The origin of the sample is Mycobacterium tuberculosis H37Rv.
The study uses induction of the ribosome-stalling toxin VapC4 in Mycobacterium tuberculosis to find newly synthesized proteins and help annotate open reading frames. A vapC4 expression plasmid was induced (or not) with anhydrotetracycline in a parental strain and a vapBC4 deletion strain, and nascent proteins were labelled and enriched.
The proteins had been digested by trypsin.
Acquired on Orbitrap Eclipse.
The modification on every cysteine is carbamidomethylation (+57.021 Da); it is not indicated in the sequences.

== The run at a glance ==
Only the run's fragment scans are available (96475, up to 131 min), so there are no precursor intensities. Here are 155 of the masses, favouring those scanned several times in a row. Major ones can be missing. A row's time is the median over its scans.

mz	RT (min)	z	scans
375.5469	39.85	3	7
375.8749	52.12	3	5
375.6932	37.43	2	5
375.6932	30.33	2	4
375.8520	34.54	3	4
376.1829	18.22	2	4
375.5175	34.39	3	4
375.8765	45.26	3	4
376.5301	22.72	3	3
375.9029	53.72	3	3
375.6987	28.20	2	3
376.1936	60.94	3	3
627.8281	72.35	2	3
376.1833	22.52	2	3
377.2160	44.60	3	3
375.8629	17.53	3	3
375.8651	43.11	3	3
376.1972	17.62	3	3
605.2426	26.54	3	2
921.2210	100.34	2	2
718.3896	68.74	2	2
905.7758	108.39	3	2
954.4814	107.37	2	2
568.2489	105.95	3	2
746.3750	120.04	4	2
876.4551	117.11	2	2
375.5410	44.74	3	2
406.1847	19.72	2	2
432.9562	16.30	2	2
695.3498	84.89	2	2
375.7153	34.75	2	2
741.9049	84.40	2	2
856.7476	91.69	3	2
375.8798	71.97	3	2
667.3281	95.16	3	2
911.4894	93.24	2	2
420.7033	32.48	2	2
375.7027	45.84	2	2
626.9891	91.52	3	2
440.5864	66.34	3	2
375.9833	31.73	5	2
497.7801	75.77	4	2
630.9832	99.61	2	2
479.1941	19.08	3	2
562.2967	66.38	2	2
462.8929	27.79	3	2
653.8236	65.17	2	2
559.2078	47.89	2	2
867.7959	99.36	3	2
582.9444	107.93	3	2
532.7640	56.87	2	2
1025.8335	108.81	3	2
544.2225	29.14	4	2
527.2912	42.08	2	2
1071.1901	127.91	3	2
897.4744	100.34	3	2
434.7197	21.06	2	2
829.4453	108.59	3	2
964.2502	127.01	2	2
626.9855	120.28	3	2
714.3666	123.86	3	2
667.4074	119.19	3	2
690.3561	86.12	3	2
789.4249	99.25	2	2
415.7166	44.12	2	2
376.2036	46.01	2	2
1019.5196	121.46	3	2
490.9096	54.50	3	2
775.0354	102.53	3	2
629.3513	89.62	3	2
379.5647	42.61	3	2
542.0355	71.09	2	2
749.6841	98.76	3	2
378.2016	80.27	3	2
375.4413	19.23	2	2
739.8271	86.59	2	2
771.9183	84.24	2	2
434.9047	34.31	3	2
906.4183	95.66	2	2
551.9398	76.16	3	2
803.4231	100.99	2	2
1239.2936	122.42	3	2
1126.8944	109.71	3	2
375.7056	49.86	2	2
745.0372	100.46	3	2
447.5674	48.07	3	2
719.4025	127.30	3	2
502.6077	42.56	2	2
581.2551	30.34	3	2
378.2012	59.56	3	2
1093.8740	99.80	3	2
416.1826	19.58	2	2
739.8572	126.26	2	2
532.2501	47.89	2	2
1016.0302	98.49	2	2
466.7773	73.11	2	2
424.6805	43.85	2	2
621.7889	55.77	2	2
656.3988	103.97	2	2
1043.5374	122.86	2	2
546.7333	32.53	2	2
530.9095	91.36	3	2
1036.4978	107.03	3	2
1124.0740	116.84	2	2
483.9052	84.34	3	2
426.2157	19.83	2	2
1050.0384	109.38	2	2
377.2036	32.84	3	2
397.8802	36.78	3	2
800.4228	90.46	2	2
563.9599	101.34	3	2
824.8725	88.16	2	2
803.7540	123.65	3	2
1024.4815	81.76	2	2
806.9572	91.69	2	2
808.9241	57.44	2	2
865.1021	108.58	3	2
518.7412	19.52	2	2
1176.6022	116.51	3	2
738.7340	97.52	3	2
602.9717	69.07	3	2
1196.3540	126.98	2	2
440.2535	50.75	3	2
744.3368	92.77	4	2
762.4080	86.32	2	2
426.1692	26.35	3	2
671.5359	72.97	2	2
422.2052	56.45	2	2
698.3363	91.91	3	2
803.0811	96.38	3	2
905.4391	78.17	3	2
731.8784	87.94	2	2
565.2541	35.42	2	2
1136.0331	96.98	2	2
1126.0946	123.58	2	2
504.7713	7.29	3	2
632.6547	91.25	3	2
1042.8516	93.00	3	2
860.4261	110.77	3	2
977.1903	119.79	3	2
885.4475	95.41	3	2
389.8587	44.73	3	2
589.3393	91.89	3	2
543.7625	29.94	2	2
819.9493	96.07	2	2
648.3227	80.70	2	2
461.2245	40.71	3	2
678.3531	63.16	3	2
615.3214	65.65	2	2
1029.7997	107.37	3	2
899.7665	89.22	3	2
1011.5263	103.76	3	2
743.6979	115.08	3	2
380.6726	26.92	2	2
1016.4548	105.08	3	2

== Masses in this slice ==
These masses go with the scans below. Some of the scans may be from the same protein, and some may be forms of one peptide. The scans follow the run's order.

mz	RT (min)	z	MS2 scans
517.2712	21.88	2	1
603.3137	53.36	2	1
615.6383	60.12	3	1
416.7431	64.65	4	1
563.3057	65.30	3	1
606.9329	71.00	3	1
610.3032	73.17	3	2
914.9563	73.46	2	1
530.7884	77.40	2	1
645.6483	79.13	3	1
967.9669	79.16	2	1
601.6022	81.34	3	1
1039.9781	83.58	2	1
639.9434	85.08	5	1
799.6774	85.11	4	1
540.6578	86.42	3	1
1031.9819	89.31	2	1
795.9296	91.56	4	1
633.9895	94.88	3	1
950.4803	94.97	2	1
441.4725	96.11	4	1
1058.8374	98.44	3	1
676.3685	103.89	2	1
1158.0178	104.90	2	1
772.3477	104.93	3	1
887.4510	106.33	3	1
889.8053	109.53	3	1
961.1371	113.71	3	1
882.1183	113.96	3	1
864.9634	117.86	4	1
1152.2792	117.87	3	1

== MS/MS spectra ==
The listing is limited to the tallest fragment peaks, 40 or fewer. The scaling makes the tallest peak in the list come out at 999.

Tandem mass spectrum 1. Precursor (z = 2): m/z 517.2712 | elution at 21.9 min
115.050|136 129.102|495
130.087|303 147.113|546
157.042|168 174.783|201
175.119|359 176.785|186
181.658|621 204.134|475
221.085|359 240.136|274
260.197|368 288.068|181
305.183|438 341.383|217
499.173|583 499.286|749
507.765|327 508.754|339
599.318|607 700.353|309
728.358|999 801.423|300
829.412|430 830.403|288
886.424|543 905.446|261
Top candidate: no confident match

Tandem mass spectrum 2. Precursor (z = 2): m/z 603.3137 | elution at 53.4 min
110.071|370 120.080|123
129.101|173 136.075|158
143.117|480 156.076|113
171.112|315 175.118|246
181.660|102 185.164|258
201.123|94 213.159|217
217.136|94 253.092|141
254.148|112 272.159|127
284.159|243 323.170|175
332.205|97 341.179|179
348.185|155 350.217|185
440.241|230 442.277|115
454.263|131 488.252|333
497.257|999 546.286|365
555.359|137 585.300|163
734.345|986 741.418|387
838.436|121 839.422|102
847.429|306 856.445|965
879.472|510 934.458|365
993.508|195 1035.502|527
Top candidate: AVTSLMGPTGSGK
Match confidence: 0.99
Other contenders: none in contention
Ions assigned:
110.071|370[none] 120.080|123[none]
129.101|173[y1-18] 136.075|158[none]
143.117|480[a2] 156.076|113[none]
171.112|315[b2] 175.118|246[none]
181.660|102[none] 185.164|258[none]
201.123|94[none] 213.159|217[none]
217.136|94[none] 253.092|141[none]
254.148|112[b3-18] 272.159|127[b3]
284.159|243[none] 323.170|175[none]
332.205|97[none] 341.179|179[b4-18]
348.185|155[y4] 350.217|185[none]
440.241|230[none] 442.277|115[none]
454.263|131[b5-18] 488.252|333[none]
497.257|999[none] 546.286|365[y6]
555.359|137[none] 585.300|163[b6-18]
734.345|986[y8] 741.418|387[none]
838.436|121[none] 839.422|102[none]
847.429|306[y9] 856.445|965[none]
879.472|510[none] 934.458|365[y10]
993.508|195[none] 1035.502|527[y11]

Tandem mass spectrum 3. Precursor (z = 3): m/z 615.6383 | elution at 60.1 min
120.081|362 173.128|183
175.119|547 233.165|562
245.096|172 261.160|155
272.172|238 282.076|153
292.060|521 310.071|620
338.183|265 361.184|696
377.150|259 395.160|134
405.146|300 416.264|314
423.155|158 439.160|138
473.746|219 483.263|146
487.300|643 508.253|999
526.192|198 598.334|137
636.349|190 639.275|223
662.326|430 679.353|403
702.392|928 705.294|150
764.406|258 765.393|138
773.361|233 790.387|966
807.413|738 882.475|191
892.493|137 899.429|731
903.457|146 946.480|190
Top candidate: FIISHEGDPM(ox)SQAGIAR
Match confidence: 0.90
Other contenders: none in contention
Ions assigned:
120.081|362[F immonium] 173.128|183[none]
175.119|547[y1] 233.165|562[a2]
245.096|172[none] 261.160|155[b2]
272.172|238[none] 282.076|153[none]
292.060|521[none] 310.071|620[none]
338.183|265[int. ISH] 361.184|696[none]
377.150|259[none] 395.160|134[none]
405.146|300[none] 416.264|314[y4]
423.155|158[none] 439.160|138[int. HEGD]
473.746|219[y9^2] 483.263|146[none]
487.300|643[y5] 508.253|999[none]
526.192|198[none] 598.334|137[b5]
636.349|190[none] 639.275|223[none]
662.326|430[none] 679.353|403[none]
702.392|928[y7] 705.294|150[none]
764.406|258[none] 765.393|138[none]
773.361|233[none] 790.387|966[none]
807.413|738[none] 882.475|191[none]
892.493|137[none] 899.429|731[b8]
903.457|146[none] 946.480|190[y9]

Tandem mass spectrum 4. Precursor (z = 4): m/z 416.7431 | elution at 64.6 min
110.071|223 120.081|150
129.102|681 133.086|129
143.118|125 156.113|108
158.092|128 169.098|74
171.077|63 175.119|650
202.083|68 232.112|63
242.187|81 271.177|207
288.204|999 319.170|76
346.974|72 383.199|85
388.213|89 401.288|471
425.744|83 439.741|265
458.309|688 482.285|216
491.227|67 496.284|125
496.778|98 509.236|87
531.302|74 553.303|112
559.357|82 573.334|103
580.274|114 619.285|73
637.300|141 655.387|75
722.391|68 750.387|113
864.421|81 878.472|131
Top candidate: LKEEIHAGINTGIIR
Match confidence: 0.98
Other contenders: none in contention
Ions assigned:
110.071|223[H immonium] 120.081|150[none]
129.102|681[none] 133.086|129[none]
143.118|125[none] 156.113|108[none]
158.092|128[y1-17] 169.098|74[none]
171.077|63[none] 175.119|650[y1]
202.083|68[none] 232.112|63[none]
242.187|81[b2] 271.177|207[y2-17]
288.204|999[y2] 319.170|76[none]
346.974|72[none] 383.199|85[none]
388.213|89[none] 401.288|471[y3]
425.744|83[none] 439.741|265[b8^2]
458.309|688[y4] 482.285|216[none]
491.227|67[none] 496.284|125[b9^2]
496.778|98[none] 509.236|87[int. EEIH]
531.302|74[none] 553.303|112[b10^2]
559.357|82[y5] 573.334|103[none]
580.274|114[none] 619.285|73[none]
637.300|141[none] 655.387|75[y6-18]
722.391|68[none] 750.387|113[none]
864.421|81[none] 878.472|131[b8]

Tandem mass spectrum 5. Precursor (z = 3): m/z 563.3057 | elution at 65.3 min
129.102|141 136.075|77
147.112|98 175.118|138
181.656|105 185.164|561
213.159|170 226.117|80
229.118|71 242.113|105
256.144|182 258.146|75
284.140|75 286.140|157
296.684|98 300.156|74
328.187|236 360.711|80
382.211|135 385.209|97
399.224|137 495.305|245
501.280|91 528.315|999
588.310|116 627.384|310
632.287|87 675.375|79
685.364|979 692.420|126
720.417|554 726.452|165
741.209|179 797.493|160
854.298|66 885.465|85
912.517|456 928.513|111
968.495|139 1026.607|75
Top candidate: QRPIPQPWPSPASAR
Match confidence: 0.99
Other contenders: none in contention
Ions assigned:
129.102|141[none] 136.075|77[none]
147.112|98[none] 175.118|138[y1]
181.656|105[none] 185.164|561[none]
213.159|170[none] 226.117|80[none]
229.118|71[none] 242.113|105[none]
256.144|182[none] 258.146|75[none]
284.140|75[none] 286.140|157[none]
296.684|98[b5^2] 300.156|74[none]
328.187|236[none] 360.711|80[b6^2]
382.211|135[none] 385.209|97[none]
399.224|137[none] 495.305|245[b4]
501.280|91[y5] 528.315|999[none]
588.310|116[y6] 627.384|310[none]
632.287|87[none] 675.375|79[none]
685.364|979[y7] 692.420|126[a6]
720.417|554[b6] 726.452|165[none]
741.209|179[none] 797.493|160[none]
854.298|66[none] 885.465|85[none]
912.517|456[none] 928.513|111[none]
968.495|139[y9] 1026.607|75[none]
Likely co-fragmented peptide: VLDAVVPGVQK/2 at m/z 562.84, with 147.112 = y1 | 213.159 = b2 | 328.187 = b3 | 399.224 = b4 | 528.315 = y5 | 627.384 = y6 | 726.452 = y7 | 797.493 = y8 | 912.517 = y9

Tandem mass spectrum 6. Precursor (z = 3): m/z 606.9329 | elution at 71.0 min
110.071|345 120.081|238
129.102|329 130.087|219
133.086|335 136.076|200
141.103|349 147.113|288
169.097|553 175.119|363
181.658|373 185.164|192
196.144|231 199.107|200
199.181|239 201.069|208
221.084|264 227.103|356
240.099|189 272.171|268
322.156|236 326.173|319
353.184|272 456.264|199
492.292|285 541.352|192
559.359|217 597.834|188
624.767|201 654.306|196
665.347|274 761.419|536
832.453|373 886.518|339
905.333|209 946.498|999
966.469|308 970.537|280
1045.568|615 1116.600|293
Top candidate: MNPEVLMVESDHDM(ox)R
Match confidence: 0.90
Other contenders: none in contention
Ions assigned:
110.071|345[H immonium] 120.081|238[none]
129.102|329[none] 130.087|219[none]
133.086|335[none] 136.076|200[none]
141.103|349[none] 147.113|288[none]
169.097|553[none] 175.119|363[y1]
181.658|373[none] 185.164|192[none]
196.144|231[none] 199.107|200[none]
199.181|239[none] 201.069|208[none]
221.084|264[none] 227.103|356[none]
240.099|189[none] 272.171|268[none]
322.156|236[y2] 326.173|319[none]
353.184|272[none] 456.264|199[none]
492.292|285[none] 541.352|192[none]
559.359|217[none] 597.834|188[none]
624.767|201[y10^2] 654.306|196[none]
665.347|274[none] 761.419|536[none]
832.453|373[none] 886.518|339[none]
905.333|209[y7] 946.498|999[none]
966.469|308[none] 970.537|280[none]
1045.568|615[none] 1116.600|293[none]

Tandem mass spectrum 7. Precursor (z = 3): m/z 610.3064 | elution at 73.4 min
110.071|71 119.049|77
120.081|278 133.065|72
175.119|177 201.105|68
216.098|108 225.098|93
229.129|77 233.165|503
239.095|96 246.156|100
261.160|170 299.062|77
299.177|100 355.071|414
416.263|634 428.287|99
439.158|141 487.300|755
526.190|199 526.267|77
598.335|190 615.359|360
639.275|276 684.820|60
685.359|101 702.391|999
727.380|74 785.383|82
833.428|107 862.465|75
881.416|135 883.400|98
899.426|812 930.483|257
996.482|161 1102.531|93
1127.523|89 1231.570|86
Against scan 3, the neutral mass is about 16.00 Da lighter. Recurring here: scan 3's b2, b5, b8, y1, y4, y5 and y7. Shifted by that mass: that scan's y9 to 930.483.
Top candidate: FIISHEGDPMSQAGIAR
Match confidence: 0.99
Other contenders: none in contention
Ions assigned:
110.071|71[H immonium] 119.049|77[none]
120.081|278[F immonium] 133.065|72[none]
175.119|177[y1] 201.105|68[none]
216.098|108[int. SQ] 225.098|93[int. SH]
229.129|77[y2-17] 233.165|503[a2]
239.095|96[none] 246.156|100[y2]
261.160|170[b2] 299.062|77[none]
299.177|100[none] 355.071|414[none]
416.263|634[y4] 428.287|99[none]
439.158|141[int. HEGD] 487.300|755[y5]
526.190|199[none] 526.267|77[none]
598.335|190[b5] 615.359|360[y6]
639.275|276[none] 684.820|60[y13^2]
685.359|101[y7-17] 702.391|999[y7]
727.380|74[b6] 785.383|82[none]
833.428|107[y8] 862.465|75[none]
881.416|135[b8-18] 883.400|98[none]
899.426|812[b8] 930.483|257[y9]
996.482|161[b9] 1102.531|93[y11]
1127.523|89[b10] 1231.570|86[y12]

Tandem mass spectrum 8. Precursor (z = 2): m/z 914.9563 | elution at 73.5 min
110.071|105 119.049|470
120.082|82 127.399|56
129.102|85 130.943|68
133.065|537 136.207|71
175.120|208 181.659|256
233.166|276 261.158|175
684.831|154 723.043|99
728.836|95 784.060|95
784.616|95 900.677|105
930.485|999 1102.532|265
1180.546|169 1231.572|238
Same neutral mass as scan 7, at another charge and at about the same time. The peaks in common include that scan's b2, y1, y9, y11, y12 and y13^2.
Top candidate: FIISHEGDPMSQAGIAR
Match confidence: 0.90
Other contenders: none in contention
Ions assigned:
110.071|105[H immonium] 119.049|470[none]
120.082|82[F immonium] 127.399|56[none]
129.102|85[none] 130.943|68[none]
133.065|537[none] 136.207|71[none]
175.120|208[y1] 181.659|256[none]
233.166|276[a2] 261.158|175[b2]
684.831|154[y13^2] 723.043|99[none]
728.836|95[none] 784.060|95[none]
784.616|95[none] 900.677|105[none]
930.485|999[y9] 1102.532|265[y11]
1180.546|169[none] 1231.572|238[y12]

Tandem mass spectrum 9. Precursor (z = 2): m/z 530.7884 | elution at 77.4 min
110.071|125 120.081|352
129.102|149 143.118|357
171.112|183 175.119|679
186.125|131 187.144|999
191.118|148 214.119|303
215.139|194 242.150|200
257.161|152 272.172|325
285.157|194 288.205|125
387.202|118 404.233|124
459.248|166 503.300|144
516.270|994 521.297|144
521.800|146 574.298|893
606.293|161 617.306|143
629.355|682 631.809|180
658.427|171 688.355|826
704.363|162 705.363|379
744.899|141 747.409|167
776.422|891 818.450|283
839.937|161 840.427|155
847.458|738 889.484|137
Top candidate: GGVAFLGFHR
Match confidence: 0.99
Other contenders: none in contention
Ions assigned:
110.071|125[H immonium] 120.081|352[F immonium]
129.102|149[none] 143.118|357[int. VA-28]
171.112|183[int. VA] 175.119|679[y1]
186.125|131[a3] 187.144|999[none]
191.118|148[none] 214.119|303[b3]
215.139|194[none] 242.150|200[none]
257.161|152[a4] 272.172|325[none]
285.157|194[b4] 288.205|125[none]
387.202|118[none] 404.233|124[none]
459.248|166[y3] 503.300|144[none]
516.270|994[y4] 521.297|144[none]
521.800|146[none] 574.298|893[none]
606.293|161[none] 617.306|143[none]
629.355|682[y5] 631.809|180[none]
658.427|171[none] 688.355|826[none]
704.363|162[none] 705.363|379[none]
744.899|141[none] 747.409|167[none]
776.422|891[y6] 818.450|283[none]
839.937|161[none] 840.427|155[none]
847.458|738[y7] 889.484|137[none]

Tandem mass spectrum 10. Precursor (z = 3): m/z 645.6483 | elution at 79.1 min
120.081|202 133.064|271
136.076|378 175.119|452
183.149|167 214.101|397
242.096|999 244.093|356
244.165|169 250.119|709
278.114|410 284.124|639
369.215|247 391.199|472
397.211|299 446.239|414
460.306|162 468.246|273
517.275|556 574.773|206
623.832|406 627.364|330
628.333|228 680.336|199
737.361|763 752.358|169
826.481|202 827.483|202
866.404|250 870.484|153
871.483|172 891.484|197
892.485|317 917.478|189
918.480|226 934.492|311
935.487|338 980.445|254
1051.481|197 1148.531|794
Top candidate: NYLPADLPANEGYAAAER
Match confidence: 0.99
Other contenders: none in contention
Ions assigned:
120.081|202[none] 133.064|271[none]
136.076|378[Y immonium] 175.119|452[y1]
183.149|167[none] 214.101|397[none]
242.096|999[none] 244.093|356[int. NE]
244.165|169[none] 250.119|709[a2]
278.114|410[b2] 284.124|639[int. PAD]
369.215|247[none] 391.199|472[b3]
397.211|299[int. LPAD] 446.239|414[y4]
460.306|162[none] 468.246|273[none]
517.275|556[y5] 574.773|206[y11^2]
623.832|406[none] 627.364|330[none]
628.333|228[none] 680.336|199[y6]
737.361|763[y7] 752.358|169[none]
826.481|202[none] 827.483|202[none]
866.404|250[y8] 870.484|153[none]
871.483|172[none] 891.484|197[none]
892.485|317[none] 917.478|189[none]
918.480|226[none] 934.492|311[none]
935.487|338[none] 980.445|254[y9]
1051.481|197[y10] 1148.531|794[y11]

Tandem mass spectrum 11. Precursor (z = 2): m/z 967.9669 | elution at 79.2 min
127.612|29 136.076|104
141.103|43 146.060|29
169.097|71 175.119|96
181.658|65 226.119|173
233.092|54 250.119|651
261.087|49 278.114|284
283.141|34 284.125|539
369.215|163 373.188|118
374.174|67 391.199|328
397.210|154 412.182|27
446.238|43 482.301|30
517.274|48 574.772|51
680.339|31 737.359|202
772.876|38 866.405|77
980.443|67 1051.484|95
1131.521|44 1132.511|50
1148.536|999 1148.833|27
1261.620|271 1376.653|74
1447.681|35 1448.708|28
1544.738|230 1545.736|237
The same neutral mass as scan 10, in a different charge state and at about the same time. The peaks in common include that scan's y5, y6, y7, y8, y9, y10, y11 and y11^2.
Top candidate: NYLPADLPANEGYAAAER
Match confidence: 0.99
Other contenders: none in contention
Ions assigned:
127.612|29[none] 136.076|104[Y immonium]
141.103|43[int. PA-28] 146.060|29[none]
169.097|71[int. PA] 175.119|96[y1]
181.658|65[none] 226.119|173[none]
233.092|54[none] 250.119|651[a2]
261.087|49[b2-17] 278.114|284[b2]
283.141|34[int. PAN] 284.125|539[int. PAD]
369.215|163[none] 373.188|118[b3-18]
374.174|67[b3-17] 391.199|328[b3]
397.210|154[int. LPAD] 412.182|27[int. PANE]
446.238|43[y4] 482.301|30[none]
517.274|48[y5] 574.772|51[y11^2]
680.339|31[y6] 737.359|202[y7]
772.876|38[y15^2] 866.405|77[y8]
980.443|67[y9] 1051.484|95[y10]
1131.521|44[none] 1132.511|50[none]
1148.536|999[y11] 1148.833|27[none]
1261.620|271[y12] 1376.653|74[y13]
1447.681|35[y14] 1448.708|28[none]
1544.738|230[y15] 1545.736|237[y15 isotope]

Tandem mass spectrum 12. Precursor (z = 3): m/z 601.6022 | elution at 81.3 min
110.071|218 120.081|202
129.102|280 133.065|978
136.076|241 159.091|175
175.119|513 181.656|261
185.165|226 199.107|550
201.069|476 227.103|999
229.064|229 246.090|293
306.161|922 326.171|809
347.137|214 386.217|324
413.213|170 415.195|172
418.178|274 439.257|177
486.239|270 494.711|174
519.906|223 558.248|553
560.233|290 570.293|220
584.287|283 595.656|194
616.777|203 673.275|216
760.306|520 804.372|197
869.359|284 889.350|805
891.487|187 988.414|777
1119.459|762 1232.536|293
Compared with scan 6, this peptide measures about 15.99 Da lighter. Recurring here: that scan's y1. Shifted by that mass, divided by the ion's charge: scan 6's y2 to 306.161, y7 to 889.350, y10^2 to 616.777.
Top candidate: MNPEVLMVESDHDMR
Match confidence: 0.99
Other contenders: none in contention
Ions assigned:
110.071|218[H immonium] 120.081|202[none]
129.102|280[none] 133.065|978[none]
136.076|241[none] 159.091|175[none]
175.119|513[y1] 181.656|261[none]
185.165|226[none] 199.107|550[int. PE-28]
201.069|476[none] 227.103|999[int. PE]
229.064|229[b2-17] 246.090|293[b2]
306.161|922[y2] 326.171|809[int. PEV]
347.137|214[none] 386.217|324[none]
413.213|170[none] 415.195|172[none]
418.178|274[none] 439.257|177[int. PEVL]
486.239|270[none] 494.711|174[y8^2]
519.906|223[y13^3] 558.248|553[y4]
560.233|290[y9^2] 570.293|220[int. PEVLM]
584.287|283[none] 595.656|194[none]
616.777|203[y10^2] 673.275|216[y5]
760.306|520[y6] 804.372|197[none]
869.359|284[none] 889.350|805[y7]
891.487|187[none] 988.414|777[y8]
1119.459|762[y9] 1232.536|293[y10]

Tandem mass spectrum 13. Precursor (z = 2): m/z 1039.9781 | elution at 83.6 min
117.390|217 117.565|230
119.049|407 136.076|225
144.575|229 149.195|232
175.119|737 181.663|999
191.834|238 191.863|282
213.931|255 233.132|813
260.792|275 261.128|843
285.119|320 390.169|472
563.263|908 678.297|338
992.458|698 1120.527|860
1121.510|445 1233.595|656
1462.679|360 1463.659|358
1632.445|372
Top candidate: M(ox)LEQVNDIQSNIDQMER
Match confidence: 0.99
Other contenders: none in contention
Ions assigned:
117.390|217[none] 117.565|230[none]
119.049|407[none] 136.076|225[none]
144.575|229[none] 149.195|232[none]
175.119|737[y1] 181.663|999[none]
191.834|238[none] 191.863|282[none]
213.931|255[none] 233.132|813[a2]
260.792|275[none] 261.128|843[b2]
285.119|320[none] 390.169|472[b3]
563.263|908[y4] 678.297|338[y5]
992.458|698[y8] 1120.527|860[y9]
1121.510|445[none] 1233.595|656[y10]
1462.679|360[y12] 1463.659|358[none]
1632.445|372[none]

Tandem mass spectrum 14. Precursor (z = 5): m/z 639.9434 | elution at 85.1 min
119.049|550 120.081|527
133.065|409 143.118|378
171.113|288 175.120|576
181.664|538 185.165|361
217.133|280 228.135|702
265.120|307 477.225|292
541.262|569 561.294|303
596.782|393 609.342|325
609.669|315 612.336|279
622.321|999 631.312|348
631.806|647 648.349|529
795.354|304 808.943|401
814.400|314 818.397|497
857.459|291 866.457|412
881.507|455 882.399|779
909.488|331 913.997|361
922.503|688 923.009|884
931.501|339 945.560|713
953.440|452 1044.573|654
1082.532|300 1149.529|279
Top candidate: VQAITRPDGKPIEHTSIPFLISM(ox)QGTSQK
Match confidence: 0.60
Other contenders: something else (prob. 0.40)
Ions assigned:
119.049|550[none] 120.081|527[F immonium]
133.065|409[none] 143.118|378[none]
171.113|288[none] 175.120|576[none]
181.664|538[none] 185.165|361[none]
217.133|280[none] 228.135|702[b2]
265.120|307[none] 477.225|292[none]
541.262|569[none] 561.294|303[none]
596.782|393[none] 609.342|325[none]
609.669|315[none] 612.336|279[none]
622.321|999[none] 631.312|348[y6-17]
631.806|647[none] 648.349|529[none]
795.354|304[y7] 808.943|401[none]
814.400|314[none] 818.397|497[y8-64]
857.459|291[b16-17^2] 866.457|412[none]
881.507|455[none] 882.399|779[y8]
909.488|331[none] 913.997|361[b17-17^2]
922.503|688[b17^2] 923.009|884[b17^2 isotope]
931.501|339[none] 945.560|713[none]
953.440|452[none] 1044.573|654[b19^2]
1082.532|300[none] 1149.529|279[none]

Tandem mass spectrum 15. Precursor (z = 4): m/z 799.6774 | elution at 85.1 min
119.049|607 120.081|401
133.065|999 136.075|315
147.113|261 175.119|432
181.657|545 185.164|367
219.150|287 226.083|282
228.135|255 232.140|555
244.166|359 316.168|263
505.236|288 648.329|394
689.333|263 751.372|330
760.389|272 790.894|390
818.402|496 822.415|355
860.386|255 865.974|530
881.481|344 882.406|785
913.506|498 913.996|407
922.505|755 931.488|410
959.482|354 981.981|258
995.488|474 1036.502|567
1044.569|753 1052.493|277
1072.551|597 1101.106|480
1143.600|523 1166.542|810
Top candidate: VQAITRPDGKPIEHTSIPFLISM(ox)QGTSQK
Match confidence: 0.90
Other contenders: none in contention
Ions assigned:
119.049|607[none] 120.081|401[F immonium]
133.065|999[none] 136.075|315[none]
147.113|261[y1] 175.119|432[none]
181.657|545[none] 185.164|367[none]
219.150|287[none] 226.083|282[none]
228.135|255[b2] 232.140|555[none]
244.166|359[none] 316.168|263[none]
505.236|288[none] 648.329|394[y6]
689.333|263[none] 751.372|330[none]
760.389|272[none] 790.894|390[none]
818.402|496[y8-64] 822.415|355[none]
860.386|255[none] 865.974|530[b16^2]
881.481|344[b8] 882.406|785[y8]
913.506|498[b17-18^2] 913.996|407[b17-17^2]
922.505|755[b17^2] 931.488|410[y9-64]
959.482|354[none] 981.981|258[none]
995.488|474[y9] 1036.502|567[none]
1044.569|753[b19^2] 1052.493|277[none]
1072.551|597[none] 1101.106|480[b20^2]
1143.600|523[none] 1166.542|810[none]
Likely co-fragmented peptide: VFSVNTEAFVGTDGR/2 at m/z 799.89, with 175.119 = y1 | 232.140 = y2 | 505.236 = y5 | 751.372 = y7 | 822.415 = y8 | 1166.542 = y11

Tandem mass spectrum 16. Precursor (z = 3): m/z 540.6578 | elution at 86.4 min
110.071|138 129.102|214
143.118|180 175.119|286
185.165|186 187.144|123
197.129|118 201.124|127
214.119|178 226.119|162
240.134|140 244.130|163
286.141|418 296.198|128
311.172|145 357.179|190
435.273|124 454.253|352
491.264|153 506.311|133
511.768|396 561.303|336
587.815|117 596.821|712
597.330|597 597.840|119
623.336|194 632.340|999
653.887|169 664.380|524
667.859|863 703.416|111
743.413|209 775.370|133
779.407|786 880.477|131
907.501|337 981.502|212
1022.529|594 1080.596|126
Top candidate: LTVIIVTHNLAQAAR
Match confidence: 0.99
Other contenders: none in contention
Ions assigned:
110.071|138[H immonium] 129.102|214[none]
143.118|180[none] 175.119|286[y1]
185.165|186[none] 187.144|123[a2]
197.129|118[b2-18] 201.124|127[none]
214.119|178[none] 226.119|162[none]
240.134|140[none] 244.130|163[none]
286.141|418[none] 296.198|128[b3-18]
311.172|145[none] 357.179|190[none]
435.273|124[none] 454.253|352[none]
491.264|153[y9^2] 506.311|133[none]
511.768|396[none] 561.303|336[none]
587.815|117[none] 596.821|712[none]
597.330|597[y11^2] 597.840|119[none]
623.336|194[none] 632.340|999[none]
653.887|169[y12^2] 664.380|524[none]
667.859|863[none] 703.416|111[y13^2]
743.413|209[y7] 775.370|133[none]
779.407|786[none] 880.477|131[y8]
907.501|337[none] 981.502|212[none]
1022.529|594[none] 1080.596|126[y10]
Likely co-fragmented peptide: GDLAAAVDKDGTAFLR/3 at m/z 540.62, with 286.141 = b3 | 357.179 = b4 | 435.273 = y3 | 506.311 = y4 | 664.380 = y6 | 779.407 = y7 | 907.501 = y8 | 1022.529 = y9

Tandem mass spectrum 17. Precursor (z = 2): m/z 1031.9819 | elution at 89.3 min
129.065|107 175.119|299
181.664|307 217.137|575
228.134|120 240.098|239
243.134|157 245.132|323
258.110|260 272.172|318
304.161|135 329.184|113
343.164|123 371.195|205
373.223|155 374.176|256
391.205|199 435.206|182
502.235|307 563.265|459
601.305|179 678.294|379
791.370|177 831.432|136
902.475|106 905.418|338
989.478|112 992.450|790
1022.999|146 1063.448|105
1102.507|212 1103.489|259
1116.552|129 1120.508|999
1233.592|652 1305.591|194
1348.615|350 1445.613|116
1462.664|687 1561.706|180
Relative to scan 13, the neutral mass is about 15.99 Da lighter. Shared peaks include scan 13's y1, y4, y5, y8, y9, y10 and y12. Moved by the same mass: that scan's b2 to 245.132, b3 to 374.176.
Top candidate: MLEQVNDIQSNIDQMER
Match confidence: 0.99
Other contenders: none in contention
Ions assigned:
129.065|107[none] 175.119|299[y1]
181.664|307[none] 217.137|575[a2]
228.134|120[int. QV] 240.098|239[int. EQ-18]
243.134|157[int. LE] 245.132|323[b2]
258.110|260[int. EQ] 272.172|318[none]
304.161|135[y2] 329.184|113[int. IQS]
343.164|123[int. NDI] 371.195|205[int. LEQ]
373.223|155[none] 374.176|256[b3]
391.205|199[none] 435.206|182[y3]
502.235|307[b4] 563.265|459[y4]
601.305|179[b5] 678.294|379[y5]
791.370|177[y6] 831.432|136[none]
902.475|106[none] 905.418|338[y7]
989.478|112[none] 992.450|790[y8]
1022.999|146[none] 1063.448|105[none]
1102.507|212[y9-18] 1103.489|259[y9-17]
1116.552|129[none] 1120.508|999[y9]
1233.592|652[y10] 1305.591|194[none]
1348.615|350[y11] 1445.613|116[none]
1462.664|687[y12] 1561.706|180[none]

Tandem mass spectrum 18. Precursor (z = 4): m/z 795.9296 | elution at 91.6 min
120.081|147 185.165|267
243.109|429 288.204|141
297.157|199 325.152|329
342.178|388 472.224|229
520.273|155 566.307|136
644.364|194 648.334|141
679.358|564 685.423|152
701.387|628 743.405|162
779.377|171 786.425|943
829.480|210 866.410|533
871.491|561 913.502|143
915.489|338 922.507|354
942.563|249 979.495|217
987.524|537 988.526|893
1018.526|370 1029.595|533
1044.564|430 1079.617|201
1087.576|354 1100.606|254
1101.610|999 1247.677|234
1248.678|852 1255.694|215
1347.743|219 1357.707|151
Top candidate: VQAITRPDGKPIEHTSIPFLISMQGTSQK with an M+1 precursor
Match confidence: 0.90
Other contenders: none in contention
Ions assigned:
120.081|147[F immonium] 185.165|267[none]
243.109|429[none] 288.204|141[none]
297.157|199[none] 325.152|329[none]
342.178|388[none] 472.224|229[none]
520.273|155[y5] 566.307|136[none]
644.364|194[none] 648.334|141[y6]
679.358|564[none] 685.423|152[none]
701.387|628[none] 743.405|162[none]
779.377|171[y7] 786.425|943[none]
829.480|210[none] 866.410|533[y8]
871.491|561[none] 913.502|143[b17-18^2]
915.489|338[none] 922.507|354[b17^2]
942.563|249[none] 979.495|217[y9]
987.524|537[none] 988.526|893[none]
1018.526|370[none] 1029.595|533[none]
1044.564|430[b19^2] 1079.617|201[none]
1087.576|354[none] 1100.606|254[none]
1101.610|999[none] 1247.677|234[none]
1248.678|852[none] 1255.694|215[none]
1347.743|219[none] 1357.707|151[none]

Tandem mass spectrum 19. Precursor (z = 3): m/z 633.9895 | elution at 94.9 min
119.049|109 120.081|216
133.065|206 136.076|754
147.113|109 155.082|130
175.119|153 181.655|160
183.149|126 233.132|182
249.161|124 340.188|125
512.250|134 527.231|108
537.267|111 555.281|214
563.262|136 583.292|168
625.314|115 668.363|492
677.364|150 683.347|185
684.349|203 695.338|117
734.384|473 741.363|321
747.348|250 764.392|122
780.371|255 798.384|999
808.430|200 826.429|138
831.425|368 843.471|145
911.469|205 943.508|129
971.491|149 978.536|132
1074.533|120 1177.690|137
Top candidate: GTPLEGSAIYLGGTAAM(ox)FK
Match confidence: 0.99
Other contenders: none in contention
Ions assigned:
119.049|109[none] 120.081|216[F immonium]
133.065|206[none] 136.076|754[Y immonium]
147.113|109[y1] 155.082|130[none]
175.119|153[none] 181.655|160[none]
183.149|126[none] 233.132|182[none]
249.161|124[none] 340.188|125[int. PLE]
512.250|134[y4] 527.231|108[none]
537.267|111[b6-18] 555.281|214[b6]
563.262|136[none] 583.292|168[y5]
625.314|115[none] 668.363|492[none]
677.364|150[y7-64] 683.347|185[none]
684.349|203[none] 695.338|117[b8-18]
734.384|473[y8-64] 741.363|321[y7]
747.348|250[none] 764.392|122[none]
780.371|255[y8-18] 798.384|999[y8]
808.430|200[b9-18] 826.429|138[b9]
831.425|368[none] 843.471|145[none]
911.469|205[y9] 943.508|129[none]
971.491|149[b10-18] 978.536|132[none]
1074.533|120[y10] 1177.690|137[none]

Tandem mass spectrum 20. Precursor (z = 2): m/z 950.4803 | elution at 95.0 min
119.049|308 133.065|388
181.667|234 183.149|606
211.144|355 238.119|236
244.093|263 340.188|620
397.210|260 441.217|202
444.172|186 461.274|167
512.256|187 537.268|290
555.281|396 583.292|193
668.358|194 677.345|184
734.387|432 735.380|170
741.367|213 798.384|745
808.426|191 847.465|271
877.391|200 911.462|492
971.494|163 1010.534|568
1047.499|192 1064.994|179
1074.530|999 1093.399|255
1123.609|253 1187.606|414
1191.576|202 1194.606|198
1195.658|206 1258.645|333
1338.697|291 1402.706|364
The same neutral mass as scan 19, in a different charge state and at about the same time. Recurring here: that scan's b6, y4, y5, y7, y8, y9 and y10.
Top candidate: GTPLEGSAIYLGGTAAM(ox)FK
Match confidence: 0.99
Other contenders: none in contention
Ions assigned:
119.049|308[none] 133.065|388[none]
181.667|234[none] 183.149|606[int. PL-28]
211.144|355[int. PL] 238.119|236[b3-18]
244.093|263[none] 340.188|620[int. PLE]
397.210|260[int. PLEG] 441.217|202[y3]
444.172|186[none] 461.274|167[int. AIYL]
512.256|187[y4] 537.268|290[b6-18]
555.281|396[b6] 583.292|193[y5]
668.358|194[none] 677.345|184[none]
734.387|432[y8-64] 735.380|170[none]
741.367|213[y7] 798.384|745[y8]
808.426|191[b9-18] 847.465|271[y9-64]
877.391|200[none] 911.462|492[y9]
971.494|163[b10-18] 1010.534|568[y10-64]
1047.499|192[none] 1064.994|179[none]
1074.530|999[y10] 1093.399|255[none]
1123.609|253[y11-64] 1187.606|414[y11]
1191.576|202[none] 1194.606|198[none]
1195.658|206[none] 1258.645|333[y12]
1338.697|291[none] 1402.706|364[y14]

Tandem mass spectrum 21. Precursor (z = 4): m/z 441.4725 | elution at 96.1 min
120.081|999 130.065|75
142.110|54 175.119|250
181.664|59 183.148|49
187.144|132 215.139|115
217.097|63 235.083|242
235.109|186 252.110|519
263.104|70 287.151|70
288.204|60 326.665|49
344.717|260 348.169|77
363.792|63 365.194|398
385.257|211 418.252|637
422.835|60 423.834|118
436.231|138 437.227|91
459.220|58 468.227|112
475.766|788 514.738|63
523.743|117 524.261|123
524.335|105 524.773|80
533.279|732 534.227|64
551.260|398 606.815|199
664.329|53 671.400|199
Top candidate: NHIADFDDFFRPIR
Match confidence: 0.99
Other contenders: none in contention
Ions assigned:
120.081|999[F immonium] 130.065|75[none]
142.110|54[none] 175.119|250[y1]
181.664|59[none] 183.148|49[none]
187.144|132[none] 215.139|115[none]
217.097|63[none] 235.083|242[b2-17]
235.109|186[int. DF-28] 252.110|519[b2]
263.104|70[int. DF] 287.151|70[none]
288.204|60[y2] 326.665|49[none]
344.717|260[y5^2] 348.169|77[b3-17]
363.792|63[none] 365.194|398[b3]
385.257|211[y3] 418.252|637[y6^2]
422.835|60[none] 423.834|118[none]
436.231|138[b4] 437.227|91[none]
459.220|58[none] 468.227|112[none]
475.766|788[y7^2] 514.738|63[none]
523.743|117[none] 524.261|123[none]
524.335|105[y4-17] 524.773|80[none]
533.279|732[y8^2] 534.227|64[b5-17]
551.260|398[b5] 606.815|199[y9^2]
664.329|53[y10^2] 671.400|199[y5-17]

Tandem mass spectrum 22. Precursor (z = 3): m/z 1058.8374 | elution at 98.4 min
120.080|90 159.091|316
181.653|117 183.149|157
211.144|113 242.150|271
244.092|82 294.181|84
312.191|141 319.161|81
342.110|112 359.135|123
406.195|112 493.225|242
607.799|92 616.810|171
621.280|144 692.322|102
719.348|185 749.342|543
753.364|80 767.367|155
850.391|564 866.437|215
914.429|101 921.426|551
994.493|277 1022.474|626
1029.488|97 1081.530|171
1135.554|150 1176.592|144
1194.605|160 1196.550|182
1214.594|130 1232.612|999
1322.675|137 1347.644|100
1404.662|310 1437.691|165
Top candidate: LQADTTHVQSLQDFWGDPLTATGAQSSDGK
Match confidence: 0.99
Other contenders: none in contention
Ions assigned:
120.080|90[F immonium] 159.091|316[W immonium]
181.653|117[none] 183.149|157[int. PL-28]
211.144|113[int. PL] 242.150|271[b2]
244.092|82[int. QD] 294.181|84[int. PLT-18]
312.191|141[int. PLT] 319.161|81[y3]
342.110|112[none] 359.135|123[int. WGD]
406.195|112[y4] 493.225|242[y5]
607.799|92[y13-18^2] 616.810|171[y13^2]
621.280|144[y6] 692.322|102[y7]
719.348|185[b13^2] 749.342|543[y8]
753.364|80[none] 767.367|155[b7]
850.391|564[y9] 866.437|215[b8]
914.429|101[b16^2] 921.426|551[y10]
994.493|277[b9] 1022.474|626[y11]
1029.488|97[none] 1081.530|171[b10]
1135.554|150[y12] 1176.592|144[b11-18]
1194.605|160[b11] 1196.550|182[none]
1214.594|130[y13-18] 1232.612|999[y13]
1322.675|137[b12] 1347.644|100[y14]
1404.662|310[y15] 1437.691|165[b13]

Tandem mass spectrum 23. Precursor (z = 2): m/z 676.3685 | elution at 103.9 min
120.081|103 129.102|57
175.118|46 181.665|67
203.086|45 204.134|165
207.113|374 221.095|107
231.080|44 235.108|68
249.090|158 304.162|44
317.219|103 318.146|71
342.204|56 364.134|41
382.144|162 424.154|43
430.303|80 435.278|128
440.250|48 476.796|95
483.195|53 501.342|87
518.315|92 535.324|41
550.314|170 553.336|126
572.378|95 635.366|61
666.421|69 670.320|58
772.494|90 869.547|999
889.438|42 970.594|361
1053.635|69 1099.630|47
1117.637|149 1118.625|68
Top candidate: SFM(ox)TPSIAALLGK
Match confidence: 0.99
Other contenders: none in contention
Ions assigned:
120.081|103[F immonium] 129.102|57[y1-18]
175.118|46[none] 181.665|67[none]
203.086|45[none] 204.134|165[y2]
207.113|374[a2] 221.095|107[int. M(ox)T-28]
231.080|44[int. M(ox)T-18] 235.108|68[b2]
249.090|158[int. M(ox)T] 304.162|44[none]
317.219|103[y3] 318.146|71[b3-64]
342.204|56[none] 364.134|41[b3-18]
382.144|162[b3] 424.154|43[none]
430.303|80[y4] 435.278|128[y9^2]
440.250|48[int. PSIAA] 476.796|95[y10-18^2]
483.195|53[b4] 501.342|87[y5]
518.315|92[none] 535.324|41[none]
550.314|170[y11-18^2] 553.336|126[int. PSIAAL]
572.378|95[y6] 635.366|61[none]
666.421|69[none] 670.320|58[none]
772.494|90[y8] 869.547|999[y9]
889.438|42[none] 970.594|361[y10]
1053.635|69[y11-64] 1099.630|47[y11-18]
1117.637|149[y11] 1118.625|68[none]

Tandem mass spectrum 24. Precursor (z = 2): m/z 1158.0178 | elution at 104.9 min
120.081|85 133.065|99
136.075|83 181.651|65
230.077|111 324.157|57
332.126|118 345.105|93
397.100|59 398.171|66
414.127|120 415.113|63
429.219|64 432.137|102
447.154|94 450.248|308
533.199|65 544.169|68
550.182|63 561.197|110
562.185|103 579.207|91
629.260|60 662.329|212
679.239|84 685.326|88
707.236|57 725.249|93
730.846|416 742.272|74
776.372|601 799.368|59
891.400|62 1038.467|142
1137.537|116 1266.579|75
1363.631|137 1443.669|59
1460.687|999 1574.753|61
Top candidate: NDDSFYLPPEVFDNPDFQR
Match confidence: 0.99
Other contenders: none in contention
Ions assigned:
120.081|85[F immonium] 133.065|99[none]
136.075|83[Y immonium] 181.651|65[none]
230.077|111[b2] 324.157|57[int. PPE]
332.126|118[none] 345.105|93[b3]
397.100|59[none] 398.171|66[int. SFY]
414.127|120[b4-18] 415.113|63[b4-17]
429.219|64[none] 432.137|102[b4]
447.154|94[none] 450.248|308[y3]
533.199|65[none] 544.169|68[none]
550.182|63[none] 561.197|110[b5-18]
562.185|103[b5-17] 579.207|91[b5]
629.260|60[none] 662.329|212[y5]
679.239|84[none] 685.326|88[int. PPEVFD]
707.236|57[none] 725.249|93[b6-17]
730.846|416[y12^2] 742.272|74[b6]
776.372|601[y6] 799.368|59[none]
891.400|62[y7] 1038.467|142[y8]
1137.537|116[y9] 1266.579|75[y10]
1363.631|137[y11] 1443.669|59[y12-17]
1460.687|999[y12] 1574.753|61[none]

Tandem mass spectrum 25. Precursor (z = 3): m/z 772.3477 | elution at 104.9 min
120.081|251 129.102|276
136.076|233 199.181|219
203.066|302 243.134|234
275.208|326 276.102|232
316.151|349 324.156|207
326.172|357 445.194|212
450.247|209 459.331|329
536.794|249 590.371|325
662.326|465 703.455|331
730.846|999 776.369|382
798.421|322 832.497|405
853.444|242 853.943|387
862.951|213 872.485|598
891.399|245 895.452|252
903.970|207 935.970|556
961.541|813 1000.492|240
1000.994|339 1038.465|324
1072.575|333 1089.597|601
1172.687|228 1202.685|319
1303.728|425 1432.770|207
Same neutral mass as scan 24, in a different charge state and at about the same time. Shared peaks include that scan's y3, y5, y6, y7, y8 and y12^2.
Top candidate: NDDSFYLPPEVFDNPDFQR
Match confidence: 0.90
Other contenders: none in contention
Ions assigned:
120.081|251[F immonium] 129.102|276[none]
136.076|233[Y immonium] 199.181|219[none]
203.066|302[none] 243.134|234[none]
275.208|326[none] 276.102|232[none]
316.151|349[none] 324.156|207[int. PPE]
326.172|357[int. PEV] 445.194|212[none]
450.247|209[y3] 459.331|329[none]
536.794|249[none] 590.371|325[none]
662.326|465[y5] 703.455|331[none]
730.846|999[y12^2] 776.369|382[y6]
798.421|322[none] 832.497|405[none]
853.444|242[none] 853.943|387[none]
862.951|213[none] 872.485|598[none]
891.399|245[y7] 895.452|252[none]
903.970|207[none] 935.970|556[none]
961.541|813[none] 1000.492|240[none]
1000.994|339[none] 1038.465|324[y8]
1072.575|333[none] 1089.597|601[none]
1172.687|228[none] 1202.685|319[none]
1303.728|425[none] 1432.770|207[none]
Likely co-fragmented peptide: SDLEM(ox)QYETLQEELMALKK/3 at m/z 772.38, with 203.066 = b2 | 275.208 = y2 | 316.151 = b3 | 445.194 = b4 | 459.331 = y4 | 590.371 = y5 | 703.455 = y6 | 832.497 = y7 | 961.541 = y8 | 1089.597 = y9 | 1202.685 = y10 | 1303.728 = y11 | 1432.770 = y12

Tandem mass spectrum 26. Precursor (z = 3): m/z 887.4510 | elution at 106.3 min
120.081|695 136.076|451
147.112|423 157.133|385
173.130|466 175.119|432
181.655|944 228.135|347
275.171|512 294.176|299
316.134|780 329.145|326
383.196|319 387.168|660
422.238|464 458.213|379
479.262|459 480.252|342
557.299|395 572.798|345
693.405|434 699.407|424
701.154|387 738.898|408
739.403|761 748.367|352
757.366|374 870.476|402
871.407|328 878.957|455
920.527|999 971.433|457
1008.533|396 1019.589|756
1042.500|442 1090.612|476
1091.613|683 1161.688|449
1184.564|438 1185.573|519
Top candidate: LGGQSGAADVDAAAPAM(ox)AAVNLTLGFAGK
Match confidence: 0.90
Other contenders: none in contention
Ions assigned:
120.081|695[F immonium] 136.076|451[none]
147.112|423[y1] 157.133|385[none]
173.130|466[none] 175.119|432[none]
181.655|944[none] 228.135|347[b3]
275.171|512[y3] 294.176|299[none]
316.134|780[int. PAM(ox)] 329.145|326[int. DAAA]
383.196|319[none] 387.168|660[int. APAM(ox)]
422.238|464[y4] 458.213|379[none]
479.262|459[y5] 480.252|342[none]
557.299|395[none] 572.798|345[none]
693.405|434[y7] 699.407|424[none]
701.154|387[none] 738.898|408[y15^2]
739.403|761[none] 748.367|352[none]
757.366|374[none] 870.476|402[none]
871.407|328[none] 878.957|455[none]
920.527|999[y9] 971.433|457[b11]
1008.533|396[none] 1019.589|756[y10]
1042.500|442[b12] 1090.612|476[y11]
1091.613|683[none] 1161.688|449[none]
1184.564|438[b14] 1185.573|519[b14 isotope]

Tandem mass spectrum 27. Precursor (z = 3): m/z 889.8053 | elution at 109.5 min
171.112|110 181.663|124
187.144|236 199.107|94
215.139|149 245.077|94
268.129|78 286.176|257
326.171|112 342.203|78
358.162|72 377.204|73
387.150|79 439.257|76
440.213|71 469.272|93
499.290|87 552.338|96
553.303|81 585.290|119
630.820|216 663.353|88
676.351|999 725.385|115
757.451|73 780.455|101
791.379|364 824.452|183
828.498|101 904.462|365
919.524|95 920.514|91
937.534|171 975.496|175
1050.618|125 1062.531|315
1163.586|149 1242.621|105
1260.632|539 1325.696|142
Top candidate: TLAVNPEVLLLDEPTSALDPTTTEK
Match confidence: 0.99
Other contenders: none in contention
Ions assigned:
171.112|110[int. AV] 181.663|124[none]
187.144|236[a2] 199.107|94[int. PT]
215.139|149[b2] 245.077|94[int. DE]
268.129|78[none] 286.176|257[b3]
326.171|112[int. PEV] 342.203|78[int. EVL]
358.162|72[int. LDE] 377.204|73[y3]
387.150|79[none] 439.257|76[int. PEVL]
440.213|71[int. VNPE] 469.272|93[none]
499.290|87[b5] 552.338|96[int. PEVLL]
553.303|81[none] 585.290|119[int. PTSALD]
630.820|216[y12^2] 663.353|88[none]
676.351|999[y6] 725.385|115[b7]
757.451|73[none] 780.455|101[none]
791.379|364[y7] 824.452|183[b8]
828.498|101[none] 904.462|365[y8]
919.524|95[b9-18] 920.514|91[b9-17]
937.534|171[b9] 975.496|175[y9]
1050.618|125[b10] 1062.531|315[y10]
1163.586|149[y11] 1242.621|105[y12-18]
1260.632|539[y12] 1325.696|142[none]

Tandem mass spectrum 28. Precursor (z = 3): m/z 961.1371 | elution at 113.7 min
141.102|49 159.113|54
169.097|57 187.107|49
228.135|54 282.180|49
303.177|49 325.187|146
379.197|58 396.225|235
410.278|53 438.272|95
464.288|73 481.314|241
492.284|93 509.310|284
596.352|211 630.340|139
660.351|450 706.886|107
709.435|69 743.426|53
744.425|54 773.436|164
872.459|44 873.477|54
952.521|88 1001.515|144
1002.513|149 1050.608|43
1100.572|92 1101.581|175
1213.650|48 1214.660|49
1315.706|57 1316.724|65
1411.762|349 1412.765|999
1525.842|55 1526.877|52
Top candidate: SVFDTLDGIDVM(ox)TEDINNLLPLM(ox)QR
Match confidence: 0.60
Other contenders: something else (prob. 0.40)
Ions assigned:
141.102|49[none] 159.113|54[a2]
169.097|57[b2-18] 187.107|49[b2]
228.135|54[none] 282.180|49[none]
303.177|49[y2] 325.187|146[none]
379.197|58[none] 396.225|235[none]
410.278|53[none] 438.272|95[none]
464.288|73[none] 481.314|241[none]
492.284|93[none] 509.310|284[none]
596.352|211[y5-64] 630.340|139[none]
660.351|450[y5] 706.886|107[none]
709.435|69[y6-64] 743.426|53[none]
744.425|54[none] 773.436|164[y6]
872.459|44[none] 873.477|54[none]
952.521|88[none] 1001.515|144[none]
1002.513|149[none] 1050.608|43[y9-64]
1100.572|92[none] 1101.581|175[none]
1213.650|48[none] 1214.660|49[none]
1315.706|57[none] 1316.724|65[none]
1411.762|349[none] 1412.765|999[none]
1525.842|55[none] 1526.877|52[none]
Likely co-fragmented peptide: APLNLPTLVEELPMVQR/2 at m/z 960.54, with 282.180 = b3 | 396.225 = b4 | 509.310 = b5 | 630.340 = y5 | 743.426 = y6 | 1001.515 = y8 | 1100.572 = y9 | 1411.762 = y12

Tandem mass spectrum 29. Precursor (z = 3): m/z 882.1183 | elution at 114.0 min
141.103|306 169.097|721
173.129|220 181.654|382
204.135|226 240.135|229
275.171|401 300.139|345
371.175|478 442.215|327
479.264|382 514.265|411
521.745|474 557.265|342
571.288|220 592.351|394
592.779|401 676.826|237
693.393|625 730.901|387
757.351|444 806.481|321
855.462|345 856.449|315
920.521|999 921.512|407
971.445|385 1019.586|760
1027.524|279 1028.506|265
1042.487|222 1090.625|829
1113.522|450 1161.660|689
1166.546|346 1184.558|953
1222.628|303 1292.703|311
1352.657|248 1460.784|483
Relative to scan 26, the neutral mass is about 16.00 Da lighter. The peaks in common include scan 26's b12, b14, y3, y5, y7, y9, y10 and y11. Moved by the same mass, divided by the ion's charge: scan 26's y15^2 to 730.901.
Top candidate: LGGQSGAADVDAAAPAMAAVNLTLGFAGK
Match confidence: 0.99
Other contenders: none in contention
Ions assigned:
141.103|306[int. AP-28] 169.097|721[int. AP]
173.129|220[none] 181.654|382[none]
204.135|226[y2] 240.135|229[y5^2]
275.171|401[y3] 300.139|345[int. PAM]
371.175|478[int. APAM] 442.215|327[int. PAMAA]
479.264|382[y5] 514.265|411[none]
521.745|474[none] 557.265|342[none]
571.288|220[b7] 592.351|394[y6]
592.779|401[none] 676.826|237[none]
693.393|625[y7] 730.901|387[y15^2]
757.351|444[b9] 806.481|321[y8]
855.462|345[none] 856.449|315[none]
920.521|999[y9] 921.512|407[none]
971.445|385[b11] 1019.586|760[y10]
1027.524|279[none] 1028.506|265[none]
1042.487|222[b12] 1090.625|829[y11]
1113.522|450[b13] 1161.660|689[y12]
1166.546|346[b14-18] 1184.558|953[b14]
1222.628|303[none] 1292.703|311[y13]
1352.657|248[b16] 1460.784|483[y15]

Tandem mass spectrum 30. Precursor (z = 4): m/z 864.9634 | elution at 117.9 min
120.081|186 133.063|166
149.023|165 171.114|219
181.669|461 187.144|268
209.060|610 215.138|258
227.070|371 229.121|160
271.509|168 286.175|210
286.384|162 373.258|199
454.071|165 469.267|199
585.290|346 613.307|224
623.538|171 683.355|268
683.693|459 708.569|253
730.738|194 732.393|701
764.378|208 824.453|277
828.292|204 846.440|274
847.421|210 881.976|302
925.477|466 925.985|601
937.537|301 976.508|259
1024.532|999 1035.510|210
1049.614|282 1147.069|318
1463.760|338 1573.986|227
Top candidate: TLAVNPEVLLLDEPTSALDPTTTEKIEEFIR with an M+2 precursor
Match confidence: 0.90
Other contenders: none in contention
Ions assigned:
120.081|186[F immonium] 133.063|166[none]
149.023|165[none] 171.114|219[int. AV]
181.669|461[none] 187.144|268[a2]
209.060|610[none] 215.138|258[b2]
227.070|371[none] 229.121|160[none]
271.509|168[none] 286.175|210[b3]
286.384|162[none] 373.258|199[none]
454.071|165[none] 469.267|199[none]
585.290|346[int. PTSALD] 613.307|224[none]
623.538|171[none] 683.355|268[y18^3]
683.693|459[y18^3 isotope] 708.569|253[none]
730.738|194[none] 732.393|701[y12^2]
764.378|208[none] 824.453|277[b8]
828.292|204[none] 846.440|274[y14^2]
847.421|210[none] 881.976|302[y15^2]
925.477|466[y16^2] 925.985|601[y16^2 isotope]
937.537|301[b9] 976.508|259[none]
1024.532|999[y18^2] 1035.510|210[none]
1049.614|282[none] 1147.069|318[none]
1463.760|338[y12] 1573.986|227[none]

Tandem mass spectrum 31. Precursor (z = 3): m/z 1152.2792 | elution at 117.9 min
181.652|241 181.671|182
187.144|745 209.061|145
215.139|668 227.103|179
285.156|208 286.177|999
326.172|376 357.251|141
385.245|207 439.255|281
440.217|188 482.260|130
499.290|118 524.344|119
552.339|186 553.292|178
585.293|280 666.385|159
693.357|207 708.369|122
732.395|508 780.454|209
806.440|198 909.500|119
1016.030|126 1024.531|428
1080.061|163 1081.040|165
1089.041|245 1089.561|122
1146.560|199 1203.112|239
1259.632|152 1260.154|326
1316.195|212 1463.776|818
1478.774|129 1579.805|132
Relative to scan 27, this peptide measures about 787.42 Da heavier. The peaks in common include that scan's b2, b3 and b5. Moved by the same mass, divided by the ion's charge: scan 27's y6 to 1463.776 (y12 here), y12^2 to 1024.531 (y18^2 here).
Top candidate: TLAVNPEVLLLDEPTSALDPTTTEKIEEFIR
Match confidence: 0.90
Other contenders: none in contention
Ions assigned:
181.652|241[none] 181.671|182[none]
187.144|745[a2] 209.061|145[none]
215.139|668[b2] 227.103|179[int. PE]
285.156|208[int. AVN] 286.177|999[b3]
326.172|376[int. PEV] 357.251|141[a4]
385.245|207[b4] 439.255|281[int. PEVL]
440.217|188[int. VNPE] 482.260|130[b5-17]
499.290|118[b5] 524.344|119[none]
552.339|186[int. PEVLL] 553.292|178[none]
585.293|280[int. PTSALD] 666.385|159[none]
693.357|207[y5] 708.369|122[none]
732.395|508[y12^2] 780.454|209[none]
806.440|198[y6] 909.500|119[none]
1016.030|126[none] 1024.531|428[y18^2]
1080.061|163[none] 1081.040|165[none]
1089.041|245[y19^2] 1089.561|122[none]
1146.560|199[y20^2] 1203.112|239[y21^2]
1259.632|152[none] 1260.154|326[none]
1316.195|212[y23^2] 1463.776|818[y12]
1478.774|129[y26^2] 1579.805|132[none]

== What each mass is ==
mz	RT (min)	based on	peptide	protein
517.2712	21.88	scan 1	unknown	-
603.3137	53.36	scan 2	AVTSLMGPTGSGK	pstB2
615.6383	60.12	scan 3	FIISHEGDPM(ox)SQAGIAR	mmpL5
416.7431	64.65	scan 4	LKEEIHAGINTGIIR	mmpL5
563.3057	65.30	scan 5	QRPIPQPWPSPASAR	mmpL5
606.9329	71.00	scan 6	MNPEVLMVESDHDM(ox)R	mmpL5
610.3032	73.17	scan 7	FIISHEGDPMSQAGIAR	mmpL5
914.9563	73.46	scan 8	FIISHEGDPMSQAGIAR	mmpL5
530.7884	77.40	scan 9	GGVAFLGFHR	mmpL5
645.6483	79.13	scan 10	NYLPADLPANEGYAAAER	mmpL5
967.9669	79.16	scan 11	NYLPADLPANEGYAAAER	mmpL5
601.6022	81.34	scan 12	MNPEVLMVESDHDMR	mmpL5
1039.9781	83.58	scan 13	M(ox)LEQVNDIQSNIDQMER	mmpL5
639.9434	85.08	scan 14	VQAITRPDGKPIEHTSIPFLISM(ox)QGTSQK (uncertain)	mmpL5, if the peptide is right
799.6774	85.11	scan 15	VQAITRPDGKPIEHTSIPFLISM(ox)QGTSQK	mmpL5
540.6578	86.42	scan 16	LTVIIVTHNLAQAAR	pstB2
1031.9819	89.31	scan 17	MLEQVNDIQSNIDQMER	mmpL5
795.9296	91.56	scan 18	VQAITRPDGKPIEHTSIPFLISMQGTSQK with an M+1 precursor	mmpL5
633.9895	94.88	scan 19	GTPLEGSAIYLGGTAAM(ox)FK	mmpL5
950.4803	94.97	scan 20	GTPLEGSAIYLGGTAAM(ox)FK	mmpL5
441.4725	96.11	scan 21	NHIADFDDFFRPIR	mmpL5
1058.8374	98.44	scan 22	LQADTTHVQSLQDFWGDPLTATGAQSSDGK	mmpL5
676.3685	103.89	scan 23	SFM(ox)TPSIAALLGK	mmpL5
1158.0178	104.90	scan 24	NDDSFYLPPEVFDNPDFQR	mmpL5
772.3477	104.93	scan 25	NDDSFYLPPEVFDNPDFQR	mmpL5
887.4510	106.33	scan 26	LGGQSGAADVDAAAPAM(ox)AAVNLTLGFAGK	pstB2
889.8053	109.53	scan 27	TLAVNPEVLLLDEPTSALDPTTTEK	pstB2
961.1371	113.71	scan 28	SVFDTLDGIDVM(ox)TEDINNLLPLM(ox)QR (uncertain)	mmpL5, if the peptide is right
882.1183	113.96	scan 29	LGGQSGAADVDAAAPAMAAVNLTLGFAGK	pstB2
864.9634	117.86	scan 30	TLAVNPEVLLLDEPTSALDPTTTEKIEEFIR with an M+2 precursor	pstB2
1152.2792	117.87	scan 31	TLAVNPEVLLLDEPTSALDPTTTEKIEEFIR	pstB2

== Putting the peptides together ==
- Scans 2, 16, 26, 27, 29, 30 and 31: 5 peptides of Phosphate import ATP-binding protein PstB 2 (pstB2, P9WQK9). These scans cover residues 6-34, 48-60, 177-207 and 213-227 of its 276 residues.
- Scans 3, 4, 5, 6, 7, 8, 9, 10, 11, 12, 13, 15, 17, 18, 19, 20, 21, 22, 23, 24 and 25: 13 peptides of Siderophore exporter MmpL5 (mmpL5, P9WJV1). These scans cover residues 116-145, 245-254, 419-436, 443-457, 481-509, 522-538, 569-582, 685-703, 718-734, 748-766, 858-872, 923-935 and 945-959 of its 964 residues. Scans 14 and 28 may belong here too.